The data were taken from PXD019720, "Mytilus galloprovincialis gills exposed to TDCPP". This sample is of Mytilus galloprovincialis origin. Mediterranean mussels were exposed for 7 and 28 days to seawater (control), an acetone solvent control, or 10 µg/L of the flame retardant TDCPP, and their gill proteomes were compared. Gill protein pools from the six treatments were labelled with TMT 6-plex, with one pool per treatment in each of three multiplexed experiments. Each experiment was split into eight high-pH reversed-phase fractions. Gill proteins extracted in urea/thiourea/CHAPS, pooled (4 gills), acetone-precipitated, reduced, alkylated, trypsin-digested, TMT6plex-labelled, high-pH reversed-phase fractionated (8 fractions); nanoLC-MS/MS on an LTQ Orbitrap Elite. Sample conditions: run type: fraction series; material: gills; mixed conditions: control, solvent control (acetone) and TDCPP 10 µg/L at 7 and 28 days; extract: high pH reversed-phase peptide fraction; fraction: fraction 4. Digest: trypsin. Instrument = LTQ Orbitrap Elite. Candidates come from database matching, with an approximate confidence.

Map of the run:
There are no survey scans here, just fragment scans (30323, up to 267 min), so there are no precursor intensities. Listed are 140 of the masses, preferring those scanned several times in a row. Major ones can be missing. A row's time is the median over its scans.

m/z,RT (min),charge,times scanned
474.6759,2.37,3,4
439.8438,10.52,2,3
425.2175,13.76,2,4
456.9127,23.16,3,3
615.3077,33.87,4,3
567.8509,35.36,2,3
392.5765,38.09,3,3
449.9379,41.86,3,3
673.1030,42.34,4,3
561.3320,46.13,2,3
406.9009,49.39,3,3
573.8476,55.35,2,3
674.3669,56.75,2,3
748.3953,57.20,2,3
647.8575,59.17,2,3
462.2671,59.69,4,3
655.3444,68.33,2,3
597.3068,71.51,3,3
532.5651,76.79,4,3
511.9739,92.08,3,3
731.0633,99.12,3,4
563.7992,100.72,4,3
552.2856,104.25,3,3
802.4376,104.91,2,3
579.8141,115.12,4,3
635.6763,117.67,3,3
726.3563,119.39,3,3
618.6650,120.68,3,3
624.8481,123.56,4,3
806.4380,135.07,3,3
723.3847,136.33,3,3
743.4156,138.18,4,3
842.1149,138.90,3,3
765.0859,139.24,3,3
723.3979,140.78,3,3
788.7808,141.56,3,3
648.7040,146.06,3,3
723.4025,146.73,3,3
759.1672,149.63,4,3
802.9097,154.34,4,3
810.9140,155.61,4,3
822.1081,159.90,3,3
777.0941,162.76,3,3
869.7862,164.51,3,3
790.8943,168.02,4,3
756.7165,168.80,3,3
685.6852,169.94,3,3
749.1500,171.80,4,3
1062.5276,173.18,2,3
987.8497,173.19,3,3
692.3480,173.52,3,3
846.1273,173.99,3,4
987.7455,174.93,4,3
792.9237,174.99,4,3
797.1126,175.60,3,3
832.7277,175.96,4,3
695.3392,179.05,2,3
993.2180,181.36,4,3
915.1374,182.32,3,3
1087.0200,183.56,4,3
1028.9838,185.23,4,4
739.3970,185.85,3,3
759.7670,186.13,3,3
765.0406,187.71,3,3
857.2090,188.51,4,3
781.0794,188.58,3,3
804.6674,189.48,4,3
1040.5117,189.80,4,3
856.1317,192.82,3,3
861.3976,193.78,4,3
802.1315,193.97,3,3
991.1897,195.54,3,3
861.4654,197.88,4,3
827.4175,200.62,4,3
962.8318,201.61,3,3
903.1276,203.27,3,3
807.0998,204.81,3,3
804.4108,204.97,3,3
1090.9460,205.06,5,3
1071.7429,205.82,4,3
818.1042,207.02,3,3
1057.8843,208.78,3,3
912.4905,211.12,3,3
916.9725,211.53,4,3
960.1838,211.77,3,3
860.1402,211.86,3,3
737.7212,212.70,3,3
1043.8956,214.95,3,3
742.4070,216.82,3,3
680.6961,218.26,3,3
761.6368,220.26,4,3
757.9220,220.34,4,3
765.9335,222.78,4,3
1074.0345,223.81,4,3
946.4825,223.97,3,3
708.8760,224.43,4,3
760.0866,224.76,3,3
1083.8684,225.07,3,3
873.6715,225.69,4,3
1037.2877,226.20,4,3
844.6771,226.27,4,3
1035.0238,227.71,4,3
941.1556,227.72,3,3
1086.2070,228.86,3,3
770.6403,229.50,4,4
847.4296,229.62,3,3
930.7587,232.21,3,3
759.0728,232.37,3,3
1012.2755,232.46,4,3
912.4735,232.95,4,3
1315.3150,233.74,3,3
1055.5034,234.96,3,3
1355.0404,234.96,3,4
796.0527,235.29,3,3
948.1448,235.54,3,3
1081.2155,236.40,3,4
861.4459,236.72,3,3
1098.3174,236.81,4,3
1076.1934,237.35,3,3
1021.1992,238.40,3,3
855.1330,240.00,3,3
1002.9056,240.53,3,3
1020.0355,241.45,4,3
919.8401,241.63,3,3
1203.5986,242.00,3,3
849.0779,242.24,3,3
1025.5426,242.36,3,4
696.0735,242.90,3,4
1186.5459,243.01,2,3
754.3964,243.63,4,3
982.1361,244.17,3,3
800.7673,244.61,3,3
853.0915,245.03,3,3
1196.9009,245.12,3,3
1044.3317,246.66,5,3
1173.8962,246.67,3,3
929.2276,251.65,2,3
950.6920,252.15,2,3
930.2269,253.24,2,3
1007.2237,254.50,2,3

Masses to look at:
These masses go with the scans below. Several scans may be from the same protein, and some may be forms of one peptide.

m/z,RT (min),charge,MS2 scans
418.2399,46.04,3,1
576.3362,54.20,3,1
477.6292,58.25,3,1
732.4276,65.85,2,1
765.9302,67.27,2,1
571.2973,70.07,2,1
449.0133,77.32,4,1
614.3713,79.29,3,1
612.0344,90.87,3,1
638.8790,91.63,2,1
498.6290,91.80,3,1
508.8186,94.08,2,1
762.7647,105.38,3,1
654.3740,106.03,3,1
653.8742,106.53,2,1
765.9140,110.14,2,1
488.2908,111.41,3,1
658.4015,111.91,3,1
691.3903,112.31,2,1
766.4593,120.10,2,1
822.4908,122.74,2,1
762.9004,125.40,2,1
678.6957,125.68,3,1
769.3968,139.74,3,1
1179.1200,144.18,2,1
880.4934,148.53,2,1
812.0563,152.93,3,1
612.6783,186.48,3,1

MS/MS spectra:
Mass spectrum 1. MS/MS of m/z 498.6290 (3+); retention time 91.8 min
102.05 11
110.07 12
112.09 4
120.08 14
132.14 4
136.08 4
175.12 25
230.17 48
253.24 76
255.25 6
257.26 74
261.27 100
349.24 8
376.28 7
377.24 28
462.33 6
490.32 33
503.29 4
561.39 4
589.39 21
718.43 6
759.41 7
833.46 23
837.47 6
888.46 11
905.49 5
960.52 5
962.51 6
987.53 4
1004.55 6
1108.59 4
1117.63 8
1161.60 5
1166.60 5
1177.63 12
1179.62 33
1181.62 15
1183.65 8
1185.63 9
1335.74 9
Peak identities: 102.05 = imm. E, 112.09 = imm. R-NH3, 120.08 = imm. F, 175.12 = y1, 230.17 = tag ion, 349.24 = a1, 377.24 = b1, 462.33 = a2, 490.32 = b2, 561.39 = a3, 589.39 = b3, 718.43 = b4, 759.41 = y4-NH3, 833.46 = b5, 888.46 = y5-NH3, 905.49 = y5, 962.51 = b6, 987.53 = y6-NH3, 1004.55 = y6, 1117.63 = y7
Possible identities:
1. [+229.1629]-FLVEDEK[+229.1629]R (prob. 99%)
From: non-specific protein-tyrosine kinase (MGAL_10B005120, A0A8B6CWM8)

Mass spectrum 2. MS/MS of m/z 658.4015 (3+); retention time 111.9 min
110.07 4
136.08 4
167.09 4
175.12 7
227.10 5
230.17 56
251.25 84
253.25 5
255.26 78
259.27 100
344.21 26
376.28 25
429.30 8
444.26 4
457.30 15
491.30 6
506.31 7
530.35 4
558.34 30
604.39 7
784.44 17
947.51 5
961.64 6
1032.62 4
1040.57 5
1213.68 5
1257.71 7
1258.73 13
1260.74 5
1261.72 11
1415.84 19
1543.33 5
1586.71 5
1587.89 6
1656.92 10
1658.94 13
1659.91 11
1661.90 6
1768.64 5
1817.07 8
Peak identities: 230.17 = tag ion, 344.21 = b1, 376.28 = y1, 429.30 = a2, 457.30 = b2, 491.30 = y2, 530.35 = a3, 558.34 = b3, 604.39 = y3, 784.44 = b5, 961.64 = y4, 1415.84 = y8
Possible identities:
1. [+229.1629]-NLTPEVEK[+229.1629]LDK[+229.1629] (prob. 99%)
From: Uncharacterized protein (MGAL_10B066915, A0A8B6GLU9)

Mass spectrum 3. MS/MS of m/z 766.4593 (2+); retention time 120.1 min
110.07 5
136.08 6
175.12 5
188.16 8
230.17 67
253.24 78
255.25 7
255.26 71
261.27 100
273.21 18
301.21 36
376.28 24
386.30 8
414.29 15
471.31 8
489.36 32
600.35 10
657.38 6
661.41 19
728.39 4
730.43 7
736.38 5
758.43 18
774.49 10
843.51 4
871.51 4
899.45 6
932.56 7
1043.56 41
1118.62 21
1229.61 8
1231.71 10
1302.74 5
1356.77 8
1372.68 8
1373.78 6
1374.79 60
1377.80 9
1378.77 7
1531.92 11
Peak identities: 230.17 = tag ion, 273.21 = a1, 301.21 = b1, 376.28 = y1, 386.30 = a2, 414.29 = b2, 471.31 = b3, 489.36 = y2, 600.35 = b4, 657.38 = b5, 661.41 = y4, 730.43 = a6, 758.43 = b6, 774.49 = y5, 843.51 = a7, 871.51 = b7, 932.56 = y7, 1043.56 = b9, 1118.62 = y9, 1231.71 = y10, 1531.92 = precursor
Possible identities:
1. [+229.1629]-AIGEGTIGDIK[+229.1629] (prob. 99%)
From: MSP domain-containing protein (MGAL_10B081579, A0A8B6GKV7)

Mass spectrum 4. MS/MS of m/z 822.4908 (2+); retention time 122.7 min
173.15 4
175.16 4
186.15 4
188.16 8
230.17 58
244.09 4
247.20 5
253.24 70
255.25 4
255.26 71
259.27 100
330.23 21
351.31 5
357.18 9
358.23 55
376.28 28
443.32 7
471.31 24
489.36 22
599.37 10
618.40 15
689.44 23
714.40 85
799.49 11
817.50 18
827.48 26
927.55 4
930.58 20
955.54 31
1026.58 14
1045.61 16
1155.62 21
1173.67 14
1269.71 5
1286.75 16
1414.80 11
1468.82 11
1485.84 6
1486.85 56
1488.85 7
Peak identities: 230.17 = tag ion, 244.09 = internal-QD, 330.23 = a1, 357.18 = internal-IQD, 358.23 = b1, 376.28 = y1, 443.32 = a2, 471.31 = b2, 489.36 = y2, 599.37 = b3, 618.40 = y3, 689.44 = y4, 714.40 = b4, 799.49 = y5-H2O, 817.50 = y5, 827.48 = b5, 927.55 = a6, 930.58 = y6, 955.54 = b6, 1026.58 = b7, 1045.61 = y7, 1155.62 = b8, 1173.67 = y8, 1286.75 = y9
Possible identities:
1. [+229.1629]-QIQDIQAEIK[+229.1629] (prob. 99%)
From: Uncharacterized protein (MGAL_10B066915, A0A8B6GLU9)

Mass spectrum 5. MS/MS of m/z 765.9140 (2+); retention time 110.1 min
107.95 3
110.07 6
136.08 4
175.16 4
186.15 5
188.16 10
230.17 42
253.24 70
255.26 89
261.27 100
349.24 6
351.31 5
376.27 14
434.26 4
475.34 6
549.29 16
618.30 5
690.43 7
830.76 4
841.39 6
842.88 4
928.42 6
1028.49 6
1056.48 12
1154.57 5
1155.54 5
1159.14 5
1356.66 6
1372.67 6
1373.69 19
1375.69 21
Peak identities: 136.08 = imm. Y, 230.17 = tag ion, 349.24 = a1, 376.27 = y1, 434.26 = b2, 475.34 = y2, 549.29 = b3, 690.43 = y4, 841.39 = b5, 928.42 = b6, 1056.48 = b7, 1154.57 = y8, 1155.54 = b8
Possible identities:
1. [+229.1629]-FGDYESQVK[+229.1629] (prob. 99%)
From: TAR DNA-binding protein 43 (MGAL_10B069397, A0A8B6E5C5)

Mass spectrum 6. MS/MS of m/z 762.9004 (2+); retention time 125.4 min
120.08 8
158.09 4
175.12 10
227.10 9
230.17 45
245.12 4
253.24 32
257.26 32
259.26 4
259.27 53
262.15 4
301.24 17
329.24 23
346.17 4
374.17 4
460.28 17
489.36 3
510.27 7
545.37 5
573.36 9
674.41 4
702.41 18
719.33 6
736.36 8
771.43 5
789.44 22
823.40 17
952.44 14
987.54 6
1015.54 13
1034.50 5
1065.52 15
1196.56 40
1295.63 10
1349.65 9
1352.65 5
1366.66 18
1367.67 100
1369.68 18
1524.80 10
Peak identities: 120.08 = imm. F, 158.09 = y1-NH3, 175.12 = y1, 227.10 = internal-PE, 230.17 = tag ion, 245.12 = y2-NH3, 262.15 = y2, 301.24 = a1, 329.24 = b1, 346.17 = y3-NH3, 374.17 = internal-MIE, 460.28 = b2, 510.27 = y4, 545.37 = a3, 573.36 = b3, 674.41 = a4, 702.41 = b4, 719.33 = y6-NH3, 736.36 = y6, 771.43 = b5-H2O, 789.44 = b5, 823.40 = y7, 952.44 = y8, 987.54 = a7, 1015.54 = b7, 1065.52 = y9, 1196.56 = y10, 1524.80 = precursor
Possible identities:
1. [+229.1629]-VMIESPEFTSR (prob. 99%)
From: CYRIA/CYRIB Rac1 binding domain-containing protein (MGAL_10B050588, A0A8B6FTK4)

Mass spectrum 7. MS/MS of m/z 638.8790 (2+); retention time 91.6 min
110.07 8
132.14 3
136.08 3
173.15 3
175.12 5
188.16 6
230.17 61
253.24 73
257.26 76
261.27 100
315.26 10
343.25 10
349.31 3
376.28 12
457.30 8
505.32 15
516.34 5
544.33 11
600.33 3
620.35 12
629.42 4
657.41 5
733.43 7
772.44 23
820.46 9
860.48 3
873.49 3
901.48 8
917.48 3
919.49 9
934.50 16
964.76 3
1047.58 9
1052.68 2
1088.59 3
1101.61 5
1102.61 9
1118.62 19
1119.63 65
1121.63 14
Peak identities: 230.17 = tag ion, 315.26 = a1, 343.25 = b1, 376.28 = y1, 457.30 = b2, 505.32 = y2, 516.34 = a3, 544.33 = b3, 620.35 = y3, 629.42 = a4, 657.41 = b4, 733.43 = y4, 772.44 = b5, 820.46 = y5, 873.49 = a6, 901.48 = b6, 917.48 = y6-NH3, 934.50 = y6
Possible identities:
1. [+229.1629]-LNSIDEK[+229.1629] (prob. 95%)
From: Ras GTPase-activating-like protein IQGAP1 (MGAL_10B071058, A0A8B6EJ05)

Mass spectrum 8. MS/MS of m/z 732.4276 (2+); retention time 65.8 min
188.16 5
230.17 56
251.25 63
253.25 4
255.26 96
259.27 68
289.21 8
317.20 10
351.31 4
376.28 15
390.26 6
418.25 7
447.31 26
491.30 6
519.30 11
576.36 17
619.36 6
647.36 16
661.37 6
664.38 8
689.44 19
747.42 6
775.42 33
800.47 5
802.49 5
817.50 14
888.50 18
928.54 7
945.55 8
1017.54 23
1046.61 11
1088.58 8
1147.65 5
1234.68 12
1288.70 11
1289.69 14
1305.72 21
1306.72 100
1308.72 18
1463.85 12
Peak identities: 230.17 = tag ion, 289.21 = a1, 317.20 = b1, 376.28 = y1, 390.26 = a2, 418.25 = b2, 447.31 = y2, 491.30 = a3, 519.30 = b3, 576.36 = y3, 619.36 = a4, 647.36 = b4, 689.44 = y4, 747.42 = a5, 775.42 = b5, 800.47 = y5-NH3, 817.50 = y5, 888.50 = b6, 928.54 = y6-NH3, 945.55 = y6, 1017.54 = b7, 1046.61 = y7, 1088.58 = b8, 1147.65 = y8, 1463.85 = precursor
Possible identities:
1. [+229.1629]-STTQQLEAK[+229.1629] (prob. 99%)
From: Centriolar protein POC1 (MGAL_10B091390, A0A8B6GCW0)

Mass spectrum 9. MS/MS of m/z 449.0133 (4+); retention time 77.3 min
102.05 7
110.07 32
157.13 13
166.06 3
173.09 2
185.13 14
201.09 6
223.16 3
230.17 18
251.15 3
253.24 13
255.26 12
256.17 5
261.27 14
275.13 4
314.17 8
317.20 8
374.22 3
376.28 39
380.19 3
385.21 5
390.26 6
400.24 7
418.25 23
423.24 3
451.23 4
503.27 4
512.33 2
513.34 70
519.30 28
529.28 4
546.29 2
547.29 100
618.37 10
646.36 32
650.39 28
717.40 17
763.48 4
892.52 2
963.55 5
Peak identities: 102.05 = imm. E, 110.07 = imm. H, 157.13 = internal-AL-CO, 173.09 = internal-AE-CO, 185.13 = internal-AL, 201.09 = internal-AE, 223.16 = internal-IH-CO, 230.17 = tag ion, 251.15 = internal-IH, 256.17 = internal-ALA, 275.13 = internal-HH, 314.17 = internal-LAE, 317.20 = b1, 376.28 = y1, 380.19 = internal-EIH, 385.21 = internal-ALAE, 390.26 = a2, 400.24 = b2-H2O, 418.25 = b2, 451.23 = internal-AEIH, 513.34 = y2, 519.30 = a3, 529.28 = b3-H2O, 547.29 = b3, 618.37 = a4, 646.36 = b4, 650.39 = y3, 717.40 = b5, 763.48 = y4, 892.52 = y5, 963.55 = y6
Possible identities:
1. [+229.1629]-STEVALAEIHHK[+229.1629] (prob. 99%)
From: Radial spoke head protein 4A (MGAL_10B056313, A0A8B6FT60)

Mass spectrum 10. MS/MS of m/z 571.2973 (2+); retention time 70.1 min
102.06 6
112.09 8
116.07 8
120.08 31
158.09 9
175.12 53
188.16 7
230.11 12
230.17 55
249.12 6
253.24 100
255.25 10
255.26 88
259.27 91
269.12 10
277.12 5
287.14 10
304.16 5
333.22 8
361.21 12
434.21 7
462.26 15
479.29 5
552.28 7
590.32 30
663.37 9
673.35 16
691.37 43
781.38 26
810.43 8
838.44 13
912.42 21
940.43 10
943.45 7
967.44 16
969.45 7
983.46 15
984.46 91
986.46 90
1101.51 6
Peak identities: 102.06 = imm. E, 112.09 = imm. R-NH3, 120.08 = imm. F, 158.09 = y1-NH3, 175.12 = y1, 230.17 = tag ion, 287.14 = y2-NH3, 304.16 = y2, 333.22 = a1, 361.21 = b1, 434.21 = y3-NH3, 462.26 = b2, 552.28 = y4, 590.32 = b3, 663.37 = a4, 673.35 = b4-H2O, 691.37 = b4, 781.38 = y6, 810.43 = a5, 838.44 = b5
Possible identities:
1. [+229.1629]-MTQTFER (prob. 99%)
From: Lipocalin/cytosolic fatty-acid binding domain-containing protein (MGAL_10B080599, A0A8B6DQX4)

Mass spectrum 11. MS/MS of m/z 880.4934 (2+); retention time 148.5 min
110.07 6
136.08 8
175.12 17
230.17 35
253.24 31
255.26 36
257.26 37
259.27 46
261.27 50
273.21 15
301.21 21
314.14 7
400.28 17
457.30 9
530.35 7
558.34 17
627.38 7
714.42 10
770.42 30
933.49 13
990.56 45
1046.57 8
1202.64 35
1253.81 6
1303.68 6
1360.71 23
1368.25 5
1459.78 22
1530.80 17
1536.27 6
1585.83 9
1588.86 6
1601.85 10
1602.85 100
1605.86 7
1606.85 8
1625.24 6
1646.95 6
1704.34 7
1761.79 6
Peak identities: 136.08 = imm. Y, 175.12 = y1, 230.17 = tag ion, 273.21 = a1, 301.21 = b1, 314.14 = internal-TPD, 400.28 = b2, 457.30 = b3, 530.35 = a4, 558.34 = b4, 627.38 = y5, 714.42 = y6, 770.42 = b6, 933.49 = b7, 990.56 = y8, 1046.57 = b8, 1202.64 = y10, 1360.71 = y12, 1459.78 = y13
Possible identities:
1. [+229.1629]-AVGTPDYISPEILR (prob. 99%)
From: non-specific serine/threonine protein kinase (MGAL_10B050587, A0A8B6BV93)

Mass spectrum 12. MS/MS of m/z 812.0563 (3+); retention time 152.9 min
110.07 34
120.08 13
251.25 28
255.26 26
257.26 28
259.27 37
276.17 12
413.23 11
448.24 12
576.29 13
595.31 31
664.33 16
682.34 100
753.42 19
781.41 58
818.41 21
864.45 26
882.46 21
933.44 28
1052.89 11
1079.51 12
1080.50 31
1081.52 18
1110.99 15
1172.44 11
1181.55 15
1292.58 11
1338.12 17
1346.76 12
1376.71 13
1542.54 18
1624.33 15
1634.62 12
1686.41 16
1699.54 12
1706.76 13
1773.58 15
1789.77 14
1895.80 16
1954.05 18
Peak identities: 110.07 = imm. H, 120.08 = imm. F, 276.17 = y2, 413.23 = y3, 448.24 = b2, 576.29 = y4, 595.31 = b3, 664.33 = b4-H2O, 682.34 = b4, 753.42 = a5, 781.41 = b5, 818.41 = y6, 864.45 = b6-H2O, 882.46 = b6, 933.44 = y7, 1080.50 = y8, 1181.55 = y9, 1292.58 = y10-H2O
Possible identities:
1. [+229.1629]-SMFSVTQNETFDELYHTR (prob. 99%)
From: Sulfotransferase domain-containing protein (MGAL_10B039378, A0A8B6GB56)

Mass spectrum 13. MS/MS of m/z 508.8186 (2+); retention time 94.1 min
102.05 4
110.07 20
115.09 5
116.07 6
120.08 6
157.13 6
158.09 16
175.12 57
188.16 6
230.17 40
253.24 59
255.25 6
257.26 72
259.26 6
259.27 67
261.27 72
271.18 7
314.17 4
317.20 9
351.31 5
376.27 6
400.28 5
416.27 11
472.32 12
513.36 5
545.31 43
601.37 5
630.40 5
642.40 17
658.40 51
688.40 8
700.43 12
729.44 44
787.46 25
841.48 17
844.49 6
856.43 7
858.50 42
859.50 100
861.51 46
Peak identities: 102.05 = imm. E, 158.09 = y1-NH3, 175.12 = y1, 230.17 = tag ion, 271.18 = y2-NH3, 314.17 = internal-ELA, 317.20 = b1, 416.27 = b2, 472.32 = y4, 545.31 = b3, 601.37 = y5, 630.40 = a4, 658.40 = b4, 700.43 = y6, 729.44 = b5
Possible identities:
1. [+229.1629]-SVELAIR (prob. 99%)
From: Aminomethyltransferase (MGAL_10B086367, A0A8B6FVJ7)

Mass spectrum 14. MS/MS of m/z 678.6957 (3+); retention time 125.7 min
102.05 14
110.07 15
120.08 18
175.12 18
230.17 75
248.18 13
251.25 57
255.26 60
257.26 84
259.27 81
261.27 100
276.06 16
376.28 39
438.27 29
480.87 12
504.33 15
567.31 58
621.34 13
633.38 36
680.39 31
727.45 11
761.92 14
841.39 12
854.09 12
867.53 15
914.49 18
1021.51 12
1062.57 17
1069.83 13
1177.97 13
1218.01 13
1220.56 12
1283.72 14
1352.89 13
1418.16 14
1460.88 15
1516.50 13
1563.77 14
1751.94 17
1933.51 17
Peak identities: 102.05 = imm. E, 110.07 = imm. H, 120.08 = imm. F, 230.17 = tag ion, 376.28 = y1, 438.27 = b2, 504.33 = y2, 567.31 = b3, 633.38 = y3, 680.39 = b4, 914.49 = b6, 1021.51 = y6
Possible identities:
1. [+229.1629]-AHELFSVC[+57.0215]DIEQK[+229.1629] (prob. 99%)
From: Ras and EF-hand domain-containing protein (MGAL_10B015505, A0A8B6FI90)

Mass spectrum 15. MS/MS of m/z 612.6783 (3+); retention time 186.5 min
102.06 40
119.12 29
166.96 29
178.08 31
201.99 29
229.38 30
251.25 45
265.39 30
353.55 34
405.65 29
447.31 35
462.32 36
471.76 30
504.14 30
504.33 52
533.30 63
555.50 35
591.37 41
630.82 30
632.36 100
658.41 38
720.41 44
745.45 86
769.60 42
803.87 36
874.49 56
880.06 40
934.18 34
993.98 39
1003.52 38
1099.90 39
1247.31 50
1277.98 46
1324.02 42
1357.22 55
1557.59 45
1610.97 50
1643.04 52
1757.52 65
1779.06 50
Peak identities: 102.06 = imm. E, 447.31 = y2, 504.33 = y3, 533.30 = b3, 591.37 = y4, 632.36 = b4, 720.41 = y5, 745.45 = b5, 874.49 = b6
Possible identities:
1. [+229.1629]-MTAVLEELESGAK[+229.1629] (prob. 99%)
From: Lipocalin/cytosolic fatty-acid binding domain-containing protein (MGAL_10B080599, A0A8B6DQX4)

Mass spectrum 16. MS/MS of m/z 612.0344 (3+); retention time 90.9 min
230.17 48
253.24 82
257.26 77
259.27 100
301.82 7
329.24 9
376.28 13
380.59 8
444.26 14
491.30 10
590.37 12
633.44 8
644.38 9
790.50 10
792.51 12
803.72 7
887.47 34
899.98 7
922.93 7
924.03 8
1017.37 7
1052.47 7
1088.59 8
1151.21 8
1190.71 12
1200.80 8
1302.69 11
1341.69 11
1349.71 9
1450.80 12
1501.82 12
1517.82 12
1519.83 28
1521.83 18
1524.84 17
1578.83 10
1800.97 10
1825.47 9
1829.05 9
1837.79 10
Peak identities: 230.17 = tag ion, 329.24 = b1, 376.28 = y1, 444.26 = b2, 491.30 = y2, 590.37 = y3, 644.38 = b4, 887.47 = b6, 1190.71 = y6
Possible identities:
1. [+229.1629]-VDTVQDK[+229.1629]VDK[+229.1629] (prob. 99%)
From: Radial spoke head protein 4A (MGAL_10B056313, A0A8B6FT60)

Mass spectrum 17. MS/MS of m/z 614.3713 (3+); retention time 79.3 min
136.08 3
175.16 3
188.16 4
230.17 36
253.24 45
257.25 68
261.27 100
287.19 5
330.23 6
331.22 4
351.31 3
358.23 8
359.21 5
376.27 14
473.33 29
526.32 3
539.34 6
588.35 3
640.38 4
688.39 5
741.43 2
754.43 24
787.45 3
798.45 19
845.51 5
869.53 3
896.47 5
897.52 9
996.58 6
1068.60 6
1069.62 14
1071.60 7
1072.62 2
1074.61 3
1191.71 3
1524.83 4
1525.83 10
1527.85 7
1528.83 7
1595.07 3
Peak identities: 136.08 = imm. Y, 230.17 = tag ion, 331.22 = a1, 359.21 = b1, 376.27 = y1, 539.34 = y2, 640.38 = y3, 741.43 = y4, 798.45 = y5, 845.51 = b3, 897.52 = y6, 996.58 = y7
Possible identities:
1. [+229.1629]-EK[+229.1629]EVVGTTYK[+229.1629] (prob. 99%)
From: Caprin-1 (MGAL_10B085998, A0A8B6D5B7)

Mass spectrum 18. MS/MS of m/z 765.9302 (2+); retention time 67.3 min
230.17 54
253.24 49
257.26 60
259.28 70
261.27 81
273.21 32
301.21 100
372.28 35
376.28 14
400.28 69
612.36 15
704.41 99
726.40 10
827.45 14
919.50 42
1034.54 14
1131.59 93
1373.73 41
Peak identities: 230.17 = tag ion, 273.21 = a1, 301.21 = b1, 372.28 = a2, 376.28 = y1, 400.28 = b2, 612.36 = b4, 704.41 = y5, 726.40 = b6, 827.45 = b7, 919.50 = y8, 1034.54 = y9, 1131.59 = y10
Possible identities:
1. [+229.1629]-AVPDGGTPGSSK[+229.1629] (prob. 99%)
From: vesicle-fusing ATPase (MGAL_10B041428, A0A8B6GF72)

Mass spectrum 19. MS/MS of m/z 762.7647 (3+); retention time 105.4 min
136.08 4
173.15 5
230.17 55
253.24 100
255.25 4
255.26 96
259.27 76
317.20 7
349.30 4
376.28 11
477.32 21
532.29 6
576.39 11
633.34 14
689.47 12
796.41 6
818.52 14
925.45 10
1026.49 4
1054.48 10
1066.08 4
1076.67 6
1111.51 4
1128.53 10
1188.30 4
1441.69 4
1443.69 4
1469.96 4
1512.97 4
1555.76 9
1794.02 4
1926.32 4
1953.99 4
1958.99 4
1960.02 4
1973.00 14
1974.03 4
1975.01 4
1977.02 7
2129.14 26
Peak identities: 136.08 = imm. Y, 230.17 = tag ion, 317.20 = b1, 376.28 = y1, 477.32 = y2, 532.29 = b3, 576.39 = y3, 633.34 = b4, 689.47 = y4, 796.41 = b5, 818.52 = y5, 925.45 = b6, 1026.49 = a7, 1054.48 = b7, 1111.51 = b8
Possible identities:
1. [+229.1629]-STNTYEEGK[+229.1629]ELVTK[+229.1629] (prob. 99%)
From: Lipocalin/cytosolic fatty-acid binding domain-containing protein (MGAL_10B080599, A0A8B6DQX4)

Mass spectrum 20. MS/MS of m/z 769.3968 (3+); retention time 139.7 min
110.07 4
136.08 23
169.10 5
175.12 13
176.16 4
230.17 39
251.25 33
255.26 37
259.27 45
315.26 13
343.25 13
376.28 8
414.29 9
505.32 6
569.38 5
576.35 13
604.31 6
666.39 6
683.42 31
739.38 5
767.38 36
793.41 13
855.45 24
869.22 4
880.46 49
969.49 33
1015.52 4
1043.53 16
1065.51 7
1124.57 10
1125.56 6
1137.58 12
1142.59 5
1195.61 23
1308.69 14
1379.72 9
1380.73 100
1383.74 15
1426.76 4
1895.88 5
Peak identities: 136.08 = imm. Y, 230.17 = tag ion, 376.28 = y1, 505.32 = y2, 576.35 = y3, 604.31 = b4, 739.38 = a5, 767.38 = b5, 793.41 = y5, 880.46 = b6, 1015.52 = a7, 1043.53 = b7, 1065.51 = y8, 1124.57 = b8-H2O, 1142.59 = b8
Possible identities:
1. [+229.1629]-TTDGYLYVVSNAGC[+57.0215]AEK[+229.1629] (prob. 99%)
From: Aminomethyltransferase (MGAL_10B086367, A0A8B6FVJ7)

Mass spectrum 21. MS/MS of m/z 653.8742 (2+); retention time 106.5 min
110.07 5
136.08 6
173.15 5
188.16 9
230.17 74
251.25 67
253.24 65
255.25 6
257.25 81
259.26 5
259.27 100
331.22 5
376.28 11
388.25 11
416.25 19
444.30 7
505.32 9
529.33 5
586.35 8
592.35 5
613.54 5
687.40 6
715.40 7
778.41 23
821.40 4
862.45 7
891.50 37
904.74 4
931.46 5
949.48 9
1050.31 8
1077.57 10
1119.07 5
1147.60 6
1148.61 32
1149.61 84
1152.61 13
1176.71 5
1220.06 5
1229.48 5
Peak identities: 230.17 = tag ion, 376.28 = y1, 388.25 = a1, 416.25 = b1, 505.32 = y2, 529.33 = b2, 586.35 = b3, 592.35 = y3, 687.40 = a4, 715.40 = b4, 778.41 = y5, 891.50 = y6, 931.46 = b6
Possible identities:
1. [+229.1629]-WLGESEK[+229.1629] (prob. 99%)
From: vesicle-fusing ATPase (MGAL_10B041428, A0A8B6GF72)

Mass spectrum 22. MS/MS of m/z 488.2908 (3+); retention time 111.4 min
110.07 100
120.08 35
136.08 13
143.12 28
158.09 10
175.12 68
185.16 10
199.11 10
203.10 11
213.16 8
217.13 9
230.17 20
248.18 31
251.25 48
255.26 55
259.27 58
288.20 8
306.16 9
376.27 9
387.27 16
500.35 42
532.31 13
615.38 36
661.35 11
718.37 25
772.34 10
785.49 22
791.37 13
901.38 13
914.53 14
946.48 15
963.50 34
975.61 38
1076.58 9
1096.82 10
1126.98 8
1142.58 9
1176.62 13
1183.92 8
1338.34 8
Peak identities: 136.08 = imm. Y, 158.09 = y1-NH3, 175.12 = y1, 230.17 = tag ion, 288.20 = y2, 387.27 = y3, 500.35 = y4, 532.31 = b2-NH3, 615.38 = y5, 661.35 = b3-NH3, 718.37 = b4-NH3, 785.49 = y7, 914.53 = y8, 946.48 = b6-NH3, 963.50 = b6, 1076.58 = b7
Possible identities:
1. [+229.1629]-YREGLDLVIR (prob. 95%)
From: ABC-type glutathione-S-conjugate transporter (MGAL_10B069087, A0A8B6BQI9)

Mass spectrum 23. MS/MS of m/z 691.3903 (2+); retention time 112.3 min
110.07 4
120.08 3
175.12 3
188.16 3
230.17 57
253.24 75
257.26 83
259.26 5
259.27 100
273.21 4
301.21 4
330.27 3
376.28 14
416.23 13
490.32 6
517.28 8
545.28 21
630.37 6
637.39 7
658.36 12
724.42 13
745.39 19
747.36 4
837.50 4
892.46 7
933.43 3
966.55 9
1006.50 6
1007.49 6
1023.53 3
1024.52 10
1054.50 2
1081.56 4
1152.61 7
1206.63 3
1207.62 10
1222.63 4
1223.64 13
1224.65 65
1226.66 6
Peak identities: 120.08 = imm. F, 230.17 = tag ion, 273.21 = a1, 301.21 = b1, 376.28 = y1, 416.23 = b2, 490.32 = y2, 517.28 = a3, 545.28 = b3, 630.37 = a4, 637.39 = y3, 658.36 = b4, 724.42 = y4, 745.39 = b5, 837.50 = y5, 892.46 = b6, 966.55 = y6, 1006.50 = b7, 1081.56 = y7
Possible identities:
1. [+229.1629]-ADELSFNK[+229.1629] (prob. 99%)
From: Phosphoinositide phospholipase C (MGAL_10B076916, A0A8B6EKP0)

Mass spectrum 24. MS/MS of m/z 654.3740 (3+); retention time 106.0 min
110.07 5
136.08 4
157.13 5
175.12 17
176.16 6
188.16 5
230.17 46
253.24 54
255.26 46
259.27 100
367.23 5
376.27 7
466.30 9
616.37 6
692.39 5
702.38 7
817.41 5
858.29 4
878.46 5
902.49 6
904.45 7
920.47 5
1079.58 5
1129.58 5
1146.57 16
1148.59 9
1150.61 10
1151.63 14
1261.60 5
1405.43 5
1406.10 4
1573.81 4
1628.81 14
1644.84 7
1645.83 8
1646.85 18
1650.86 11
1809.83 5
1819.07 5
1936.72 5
Peak identities: 175.12 = y1, 230.17 = tag ion, 616.37 = b7++, 817.41 = y7, 904.45 = y8, 1146.57 = y10, 1261.60 = y11
Possible identities:
1. [+229.1629]-LK[+229.1629]DEISSQENALR (prob. 90%)
From: non-specific serine/threonine protein kinase (MGAL_10B050587, A0A8B6BV93)

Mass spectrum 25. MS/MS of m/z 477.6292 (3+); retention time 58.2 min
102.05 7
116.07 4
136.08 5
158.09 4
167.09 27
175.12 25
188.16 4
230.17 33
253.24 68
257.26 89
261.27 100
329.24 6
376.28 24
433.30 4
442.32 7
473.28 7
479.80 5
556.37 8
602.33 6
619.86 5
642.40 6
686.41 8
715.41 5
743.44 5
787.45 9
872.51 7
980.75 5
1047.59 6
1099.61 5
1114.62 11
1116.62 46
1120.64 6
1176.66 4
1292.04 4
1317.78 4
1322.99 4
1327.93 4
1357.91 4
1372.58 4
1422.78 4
Peak identities: -
Possible identities: not identified

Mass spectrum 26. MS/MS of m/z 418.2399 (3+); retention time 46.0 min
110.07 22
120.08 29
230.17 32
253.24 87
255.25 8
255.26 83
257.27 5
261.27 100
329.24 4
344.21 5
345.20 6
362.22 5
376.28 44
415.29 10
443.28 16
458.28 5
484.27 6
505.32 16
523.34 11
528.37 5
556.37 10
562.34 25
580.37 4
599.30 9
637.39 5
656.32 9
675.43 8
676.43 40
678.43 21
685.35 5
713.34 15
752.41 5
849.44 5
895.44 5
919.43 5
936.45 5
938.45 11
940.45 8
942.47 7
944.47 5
Peak identities: 120.08 = imm. F, 230.17 = tag ion, 345.20 = b1, 376.28 = y1, 484.27 = b2-NH3, 523.34 = y2, 580.37 = y3, 599.30 = b3-NH3, 637.39 = y4, 656.32 = b4-NH3, 713.34 = b5-NH3, 752.41 = y5
Possible identities:
1. [+229.1629]-DRDGGFK[+229.1629] (prob. 98%)
From: Caprin-1 (MGAL_10B085998, A0A8B6D5B7)

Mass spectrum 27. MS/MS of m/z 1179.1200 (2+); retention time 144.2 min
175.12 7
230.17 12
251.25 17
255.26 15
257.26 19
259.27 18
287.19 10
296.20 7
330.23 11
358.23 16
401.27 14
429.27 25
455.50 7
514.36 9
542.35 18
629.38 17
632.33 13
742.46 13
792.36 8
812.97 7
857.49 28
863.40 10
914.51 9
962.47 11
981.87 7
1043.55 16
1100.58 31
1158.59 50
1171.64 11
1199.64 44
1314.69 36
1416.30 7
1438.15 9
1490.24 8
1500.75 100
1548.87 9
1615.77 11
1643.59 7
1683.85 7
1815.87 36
Peak identities: 175.12 = y1, 230.17 = tag ion, 287.19 = b1, 296.20 = internal-VPV, 330.23 = a2, 358.23 = b2, 401.27 = a3, 429.27 = b3, 514.36 = a4, 542.35 = b4, 629.38 = b5, 632.33 = y6, 742.46 = b6, 792.36 = y7, 857.49 = b7, 863.40 = y8, 914.51 = b8, 962.47 = y9, 1043.55 = b9, 1100.58 = b10, 1158.59 = y11, 1171.64 = a11, 1199.64 = b11, 1314.69 = y13, 1500.75 = y15, 1615.77 = y16
Possible identities:
1. [+229.1629]-GAALSLDGEGVPVVAC[+57.0215]PSTATR (prob. 99%)
From: Acetyl-CoA hydrolase (MGAL_10B032800, A0A8B6EXG2)

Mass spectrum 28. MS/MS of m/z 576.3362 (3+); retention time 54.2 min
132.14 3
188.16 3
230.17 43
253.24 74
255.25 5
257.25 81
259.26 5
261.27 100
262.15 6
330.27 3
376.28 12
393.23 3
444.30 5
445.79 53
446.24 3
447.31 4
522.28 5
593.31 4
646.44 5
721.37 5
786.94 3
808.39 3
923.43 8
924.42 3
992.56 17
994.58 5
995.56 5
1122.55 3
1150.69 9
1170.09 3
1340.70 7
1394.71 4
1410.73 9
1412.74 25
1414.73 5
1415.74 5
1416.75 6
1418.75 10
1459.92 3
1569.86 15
Peak identities: 230.17 = tag ion, 376.28 = y1, 393.23 = b1, 447.31 = y2, 522.28 = b2, 593.31 = b3, 721.37 = b4, 923.43 = b6
Possible identities:
1. [+229.1629]-YEAQSDK[+229.1629]AK[+229.1629] (prob. 90%)
From: vesicle-fusing ATPase (MGAL_10B041428, A0A8B6GF72)

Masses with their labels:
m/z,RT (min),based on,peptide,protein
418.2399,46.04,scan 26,[+229.1629]-DRDGGFK[+229.1629],Caprin-1 (A0A8B6D5B7)
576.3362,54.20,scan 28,[+229.1629]-YEAQSDK[+229.1629]AK[+229.1629],vesicle-fusing ATPase (A0A8B6GF72)
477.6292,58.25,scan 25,not assigned,-
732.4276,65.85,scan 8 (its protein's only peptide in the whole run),[+229.1629]-STTQQLEAK[+229.1629],Centriolar protein POC1 (A0A8B6GCW0) (rests on one peptide)
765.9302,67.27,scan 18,[+229.1629]-AVPDGGTPGSSK[+229.1629],vesicle-fusing ATPase (A0A8B6GF72)
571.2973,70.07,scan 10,[+229.1629]-MTQTFER,Lipocalin/cytosolic fatty-acid binding domain-containing protein (A0A8B6DQX4)
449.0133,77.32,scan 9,[+229.1629]-STEVALAEIHHK[+229.1629],Radial spoke head protein 4A (A0A8B6FT60)
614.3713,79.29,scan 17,[+229.1629]-EK[+229.1629]EVVGTTYK[+229.1629],Caprin-1 (A0A8B6D5B7)
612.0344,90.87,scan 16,[+229.1629]-VDTVQDK[+229.1629]VDK[+229.1629],Radial spoke head protein 4A (A0A8B6FT60)
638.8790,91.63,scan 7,[+229.1629]-LNSIDEK[+229.1629],Ras GTPase-activating-like protein IQGAP1 (A0A8B6EJ05)
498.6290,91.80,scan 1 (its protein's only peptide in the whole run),[+229.1629]-FLVEDEK[+229.1629]R,non-specific protein-tyrosine kinase (A0A8B6CWM8) (rests on one peptide)
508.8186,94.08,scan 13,[+229.1629]-SVELAIR,Aminomethyltransferase (A0A8B6FVJ7)
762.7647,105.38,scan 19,[+229.1629]-STNTYEEGK[+229.1629]ELVTK[+229.1629],Lipocalin/cytosolic fatty-acid binding domain-containing protein (A0A8B6DQX4)
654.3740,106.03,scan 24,[+229.1629]-LK[+229.1629]DEISSQENALR,non-specific serine/threonine protein kinase (A0A8B6BV93)
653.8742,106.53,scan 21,[+229.1629]-WLGESEK[+229.1629],vesicle-fusing ATPase (A0A8B6GF72)
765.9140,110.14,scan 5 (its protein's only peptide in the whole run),[+229.1629]-FGDYESQVK[+229.1629],TAR DNA-binding protein 43 (A0A8B6E5C5) (rests on one peptide)
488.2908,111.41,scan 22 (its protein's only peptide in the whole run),[+229.1629]-YREGLDLVIR,ABC-type glutathione-S-conjugate transporter (A0A8B6BQI9) (rests on one peptide)
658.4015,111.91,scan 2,[+229.1629]-NLTPEVEK[+229.1629]LDK[+229.1629],Uncharacterized protein (A0A8B6GLU9)
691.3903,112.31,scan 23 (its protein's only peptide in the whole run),[+229.1629]-ADELSFNK[+229.1629],Phosphoinositide phospholipase C (A0A8B6EKP0) (rests on one peptide)
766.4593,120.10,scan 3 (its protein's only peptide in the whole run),[+229.1629]-AIGEGTIGDIK[+229.1629],MSP domain-containing protein (A0A8B6GKV7) (rests on one peptide)
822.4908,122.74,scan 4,[+229.1629]-QIQDIQAEIK[+229.1629],Uncharacterized protein (A0A8B6GLU9)
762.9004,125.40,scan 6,[+229.1629]-VMIESPEFTSR,CYRIA/CYRIB Rac1 binding domain-containing protein (A0A8B6FTK4)
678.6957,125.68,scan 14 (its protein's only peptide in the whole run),[+229.1629]-AHELFSVC[+57.0215]DIEQK[+229.1629],Ras and EF-hand domain-containing protein (A0A8B6FI90) (rests on one peptide)
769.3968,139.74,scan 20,[+229.1629]-TTDGYLYVVSNAGC[+57.0215]AEK[+229.1629],Aminomethyltransferase (A0A8B6FVJ7)
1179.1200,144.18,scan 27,[+229.1629]-GAALSLDGEGVPVVAC[+57.0215]PSTATR,Acetyl-CoA hydrolase (A0A8B6EXG2)
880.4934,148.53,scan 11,[+229.1629]-AVGTPDYISPEILR,non-specific serine/threonine protein kinase (A0A8B6BV93)
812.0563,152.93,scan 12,[+229.1629]-SMFSVTQNETFDELYHTR,Sulfotransferase domain-containing protein (A0A8B6GB56)
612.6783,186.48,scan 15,[+229.1629]-MTAVLEELESGAK[+229.1629],Lipocalin/cytosolic fatty-acid binding domain-containing protein (A0A8B6DQX4)

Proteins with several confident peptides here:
- Scans 2 and 4: 2 peptides of Uncharacterized protein (MGAL_10B066915, A0A8B6GLU9). These scans cover residues 118-138 of its 369 residues.
- Scans 9 and 16: 2 peptides of Radial spoke head protein 4A (MGAL_10B056313, A0A8B6FT60). These scans cover residues 76-97 of its 528 residues.
- Scans 10, 15 and 19: 3 peptides of Lipocalin/cytosolic fatty-acid binding domain-containing protein (MGAL_10B080599, A0A8B6DQX4). These scans cover residues 61-74 and 119-138 of its 140 residues.
- Scans 11 and 24: 2 peptides of non-specific serine/threonine protein kinase (MGAL_10B050587, A0A8B6BV93). These scans cover residues 677-690 and 1204-1216 of its 2172 residues.
- Scans 13 and 20: 2 peptides of Aminomethyltransferase (MGAL_10B086367, A0A8B6FVJ7). These scans cover residues 133-149 and 238-244 of its 403 residues.
- Scans 17 and 26: 2 peptides of Caprin-1 (MGAL_10B085998, A0A8B6D5B7). These scans cover residues 74-83 and 454-460 of its 504 residues.
- Scans 18, 21 and 28: 3 peptides of vesicle-fusing ATPase (MGAL_10B041428, A0A8B6GF72). These scans cover residues 60-68, 97-108 and 224-230 of its 460 residues.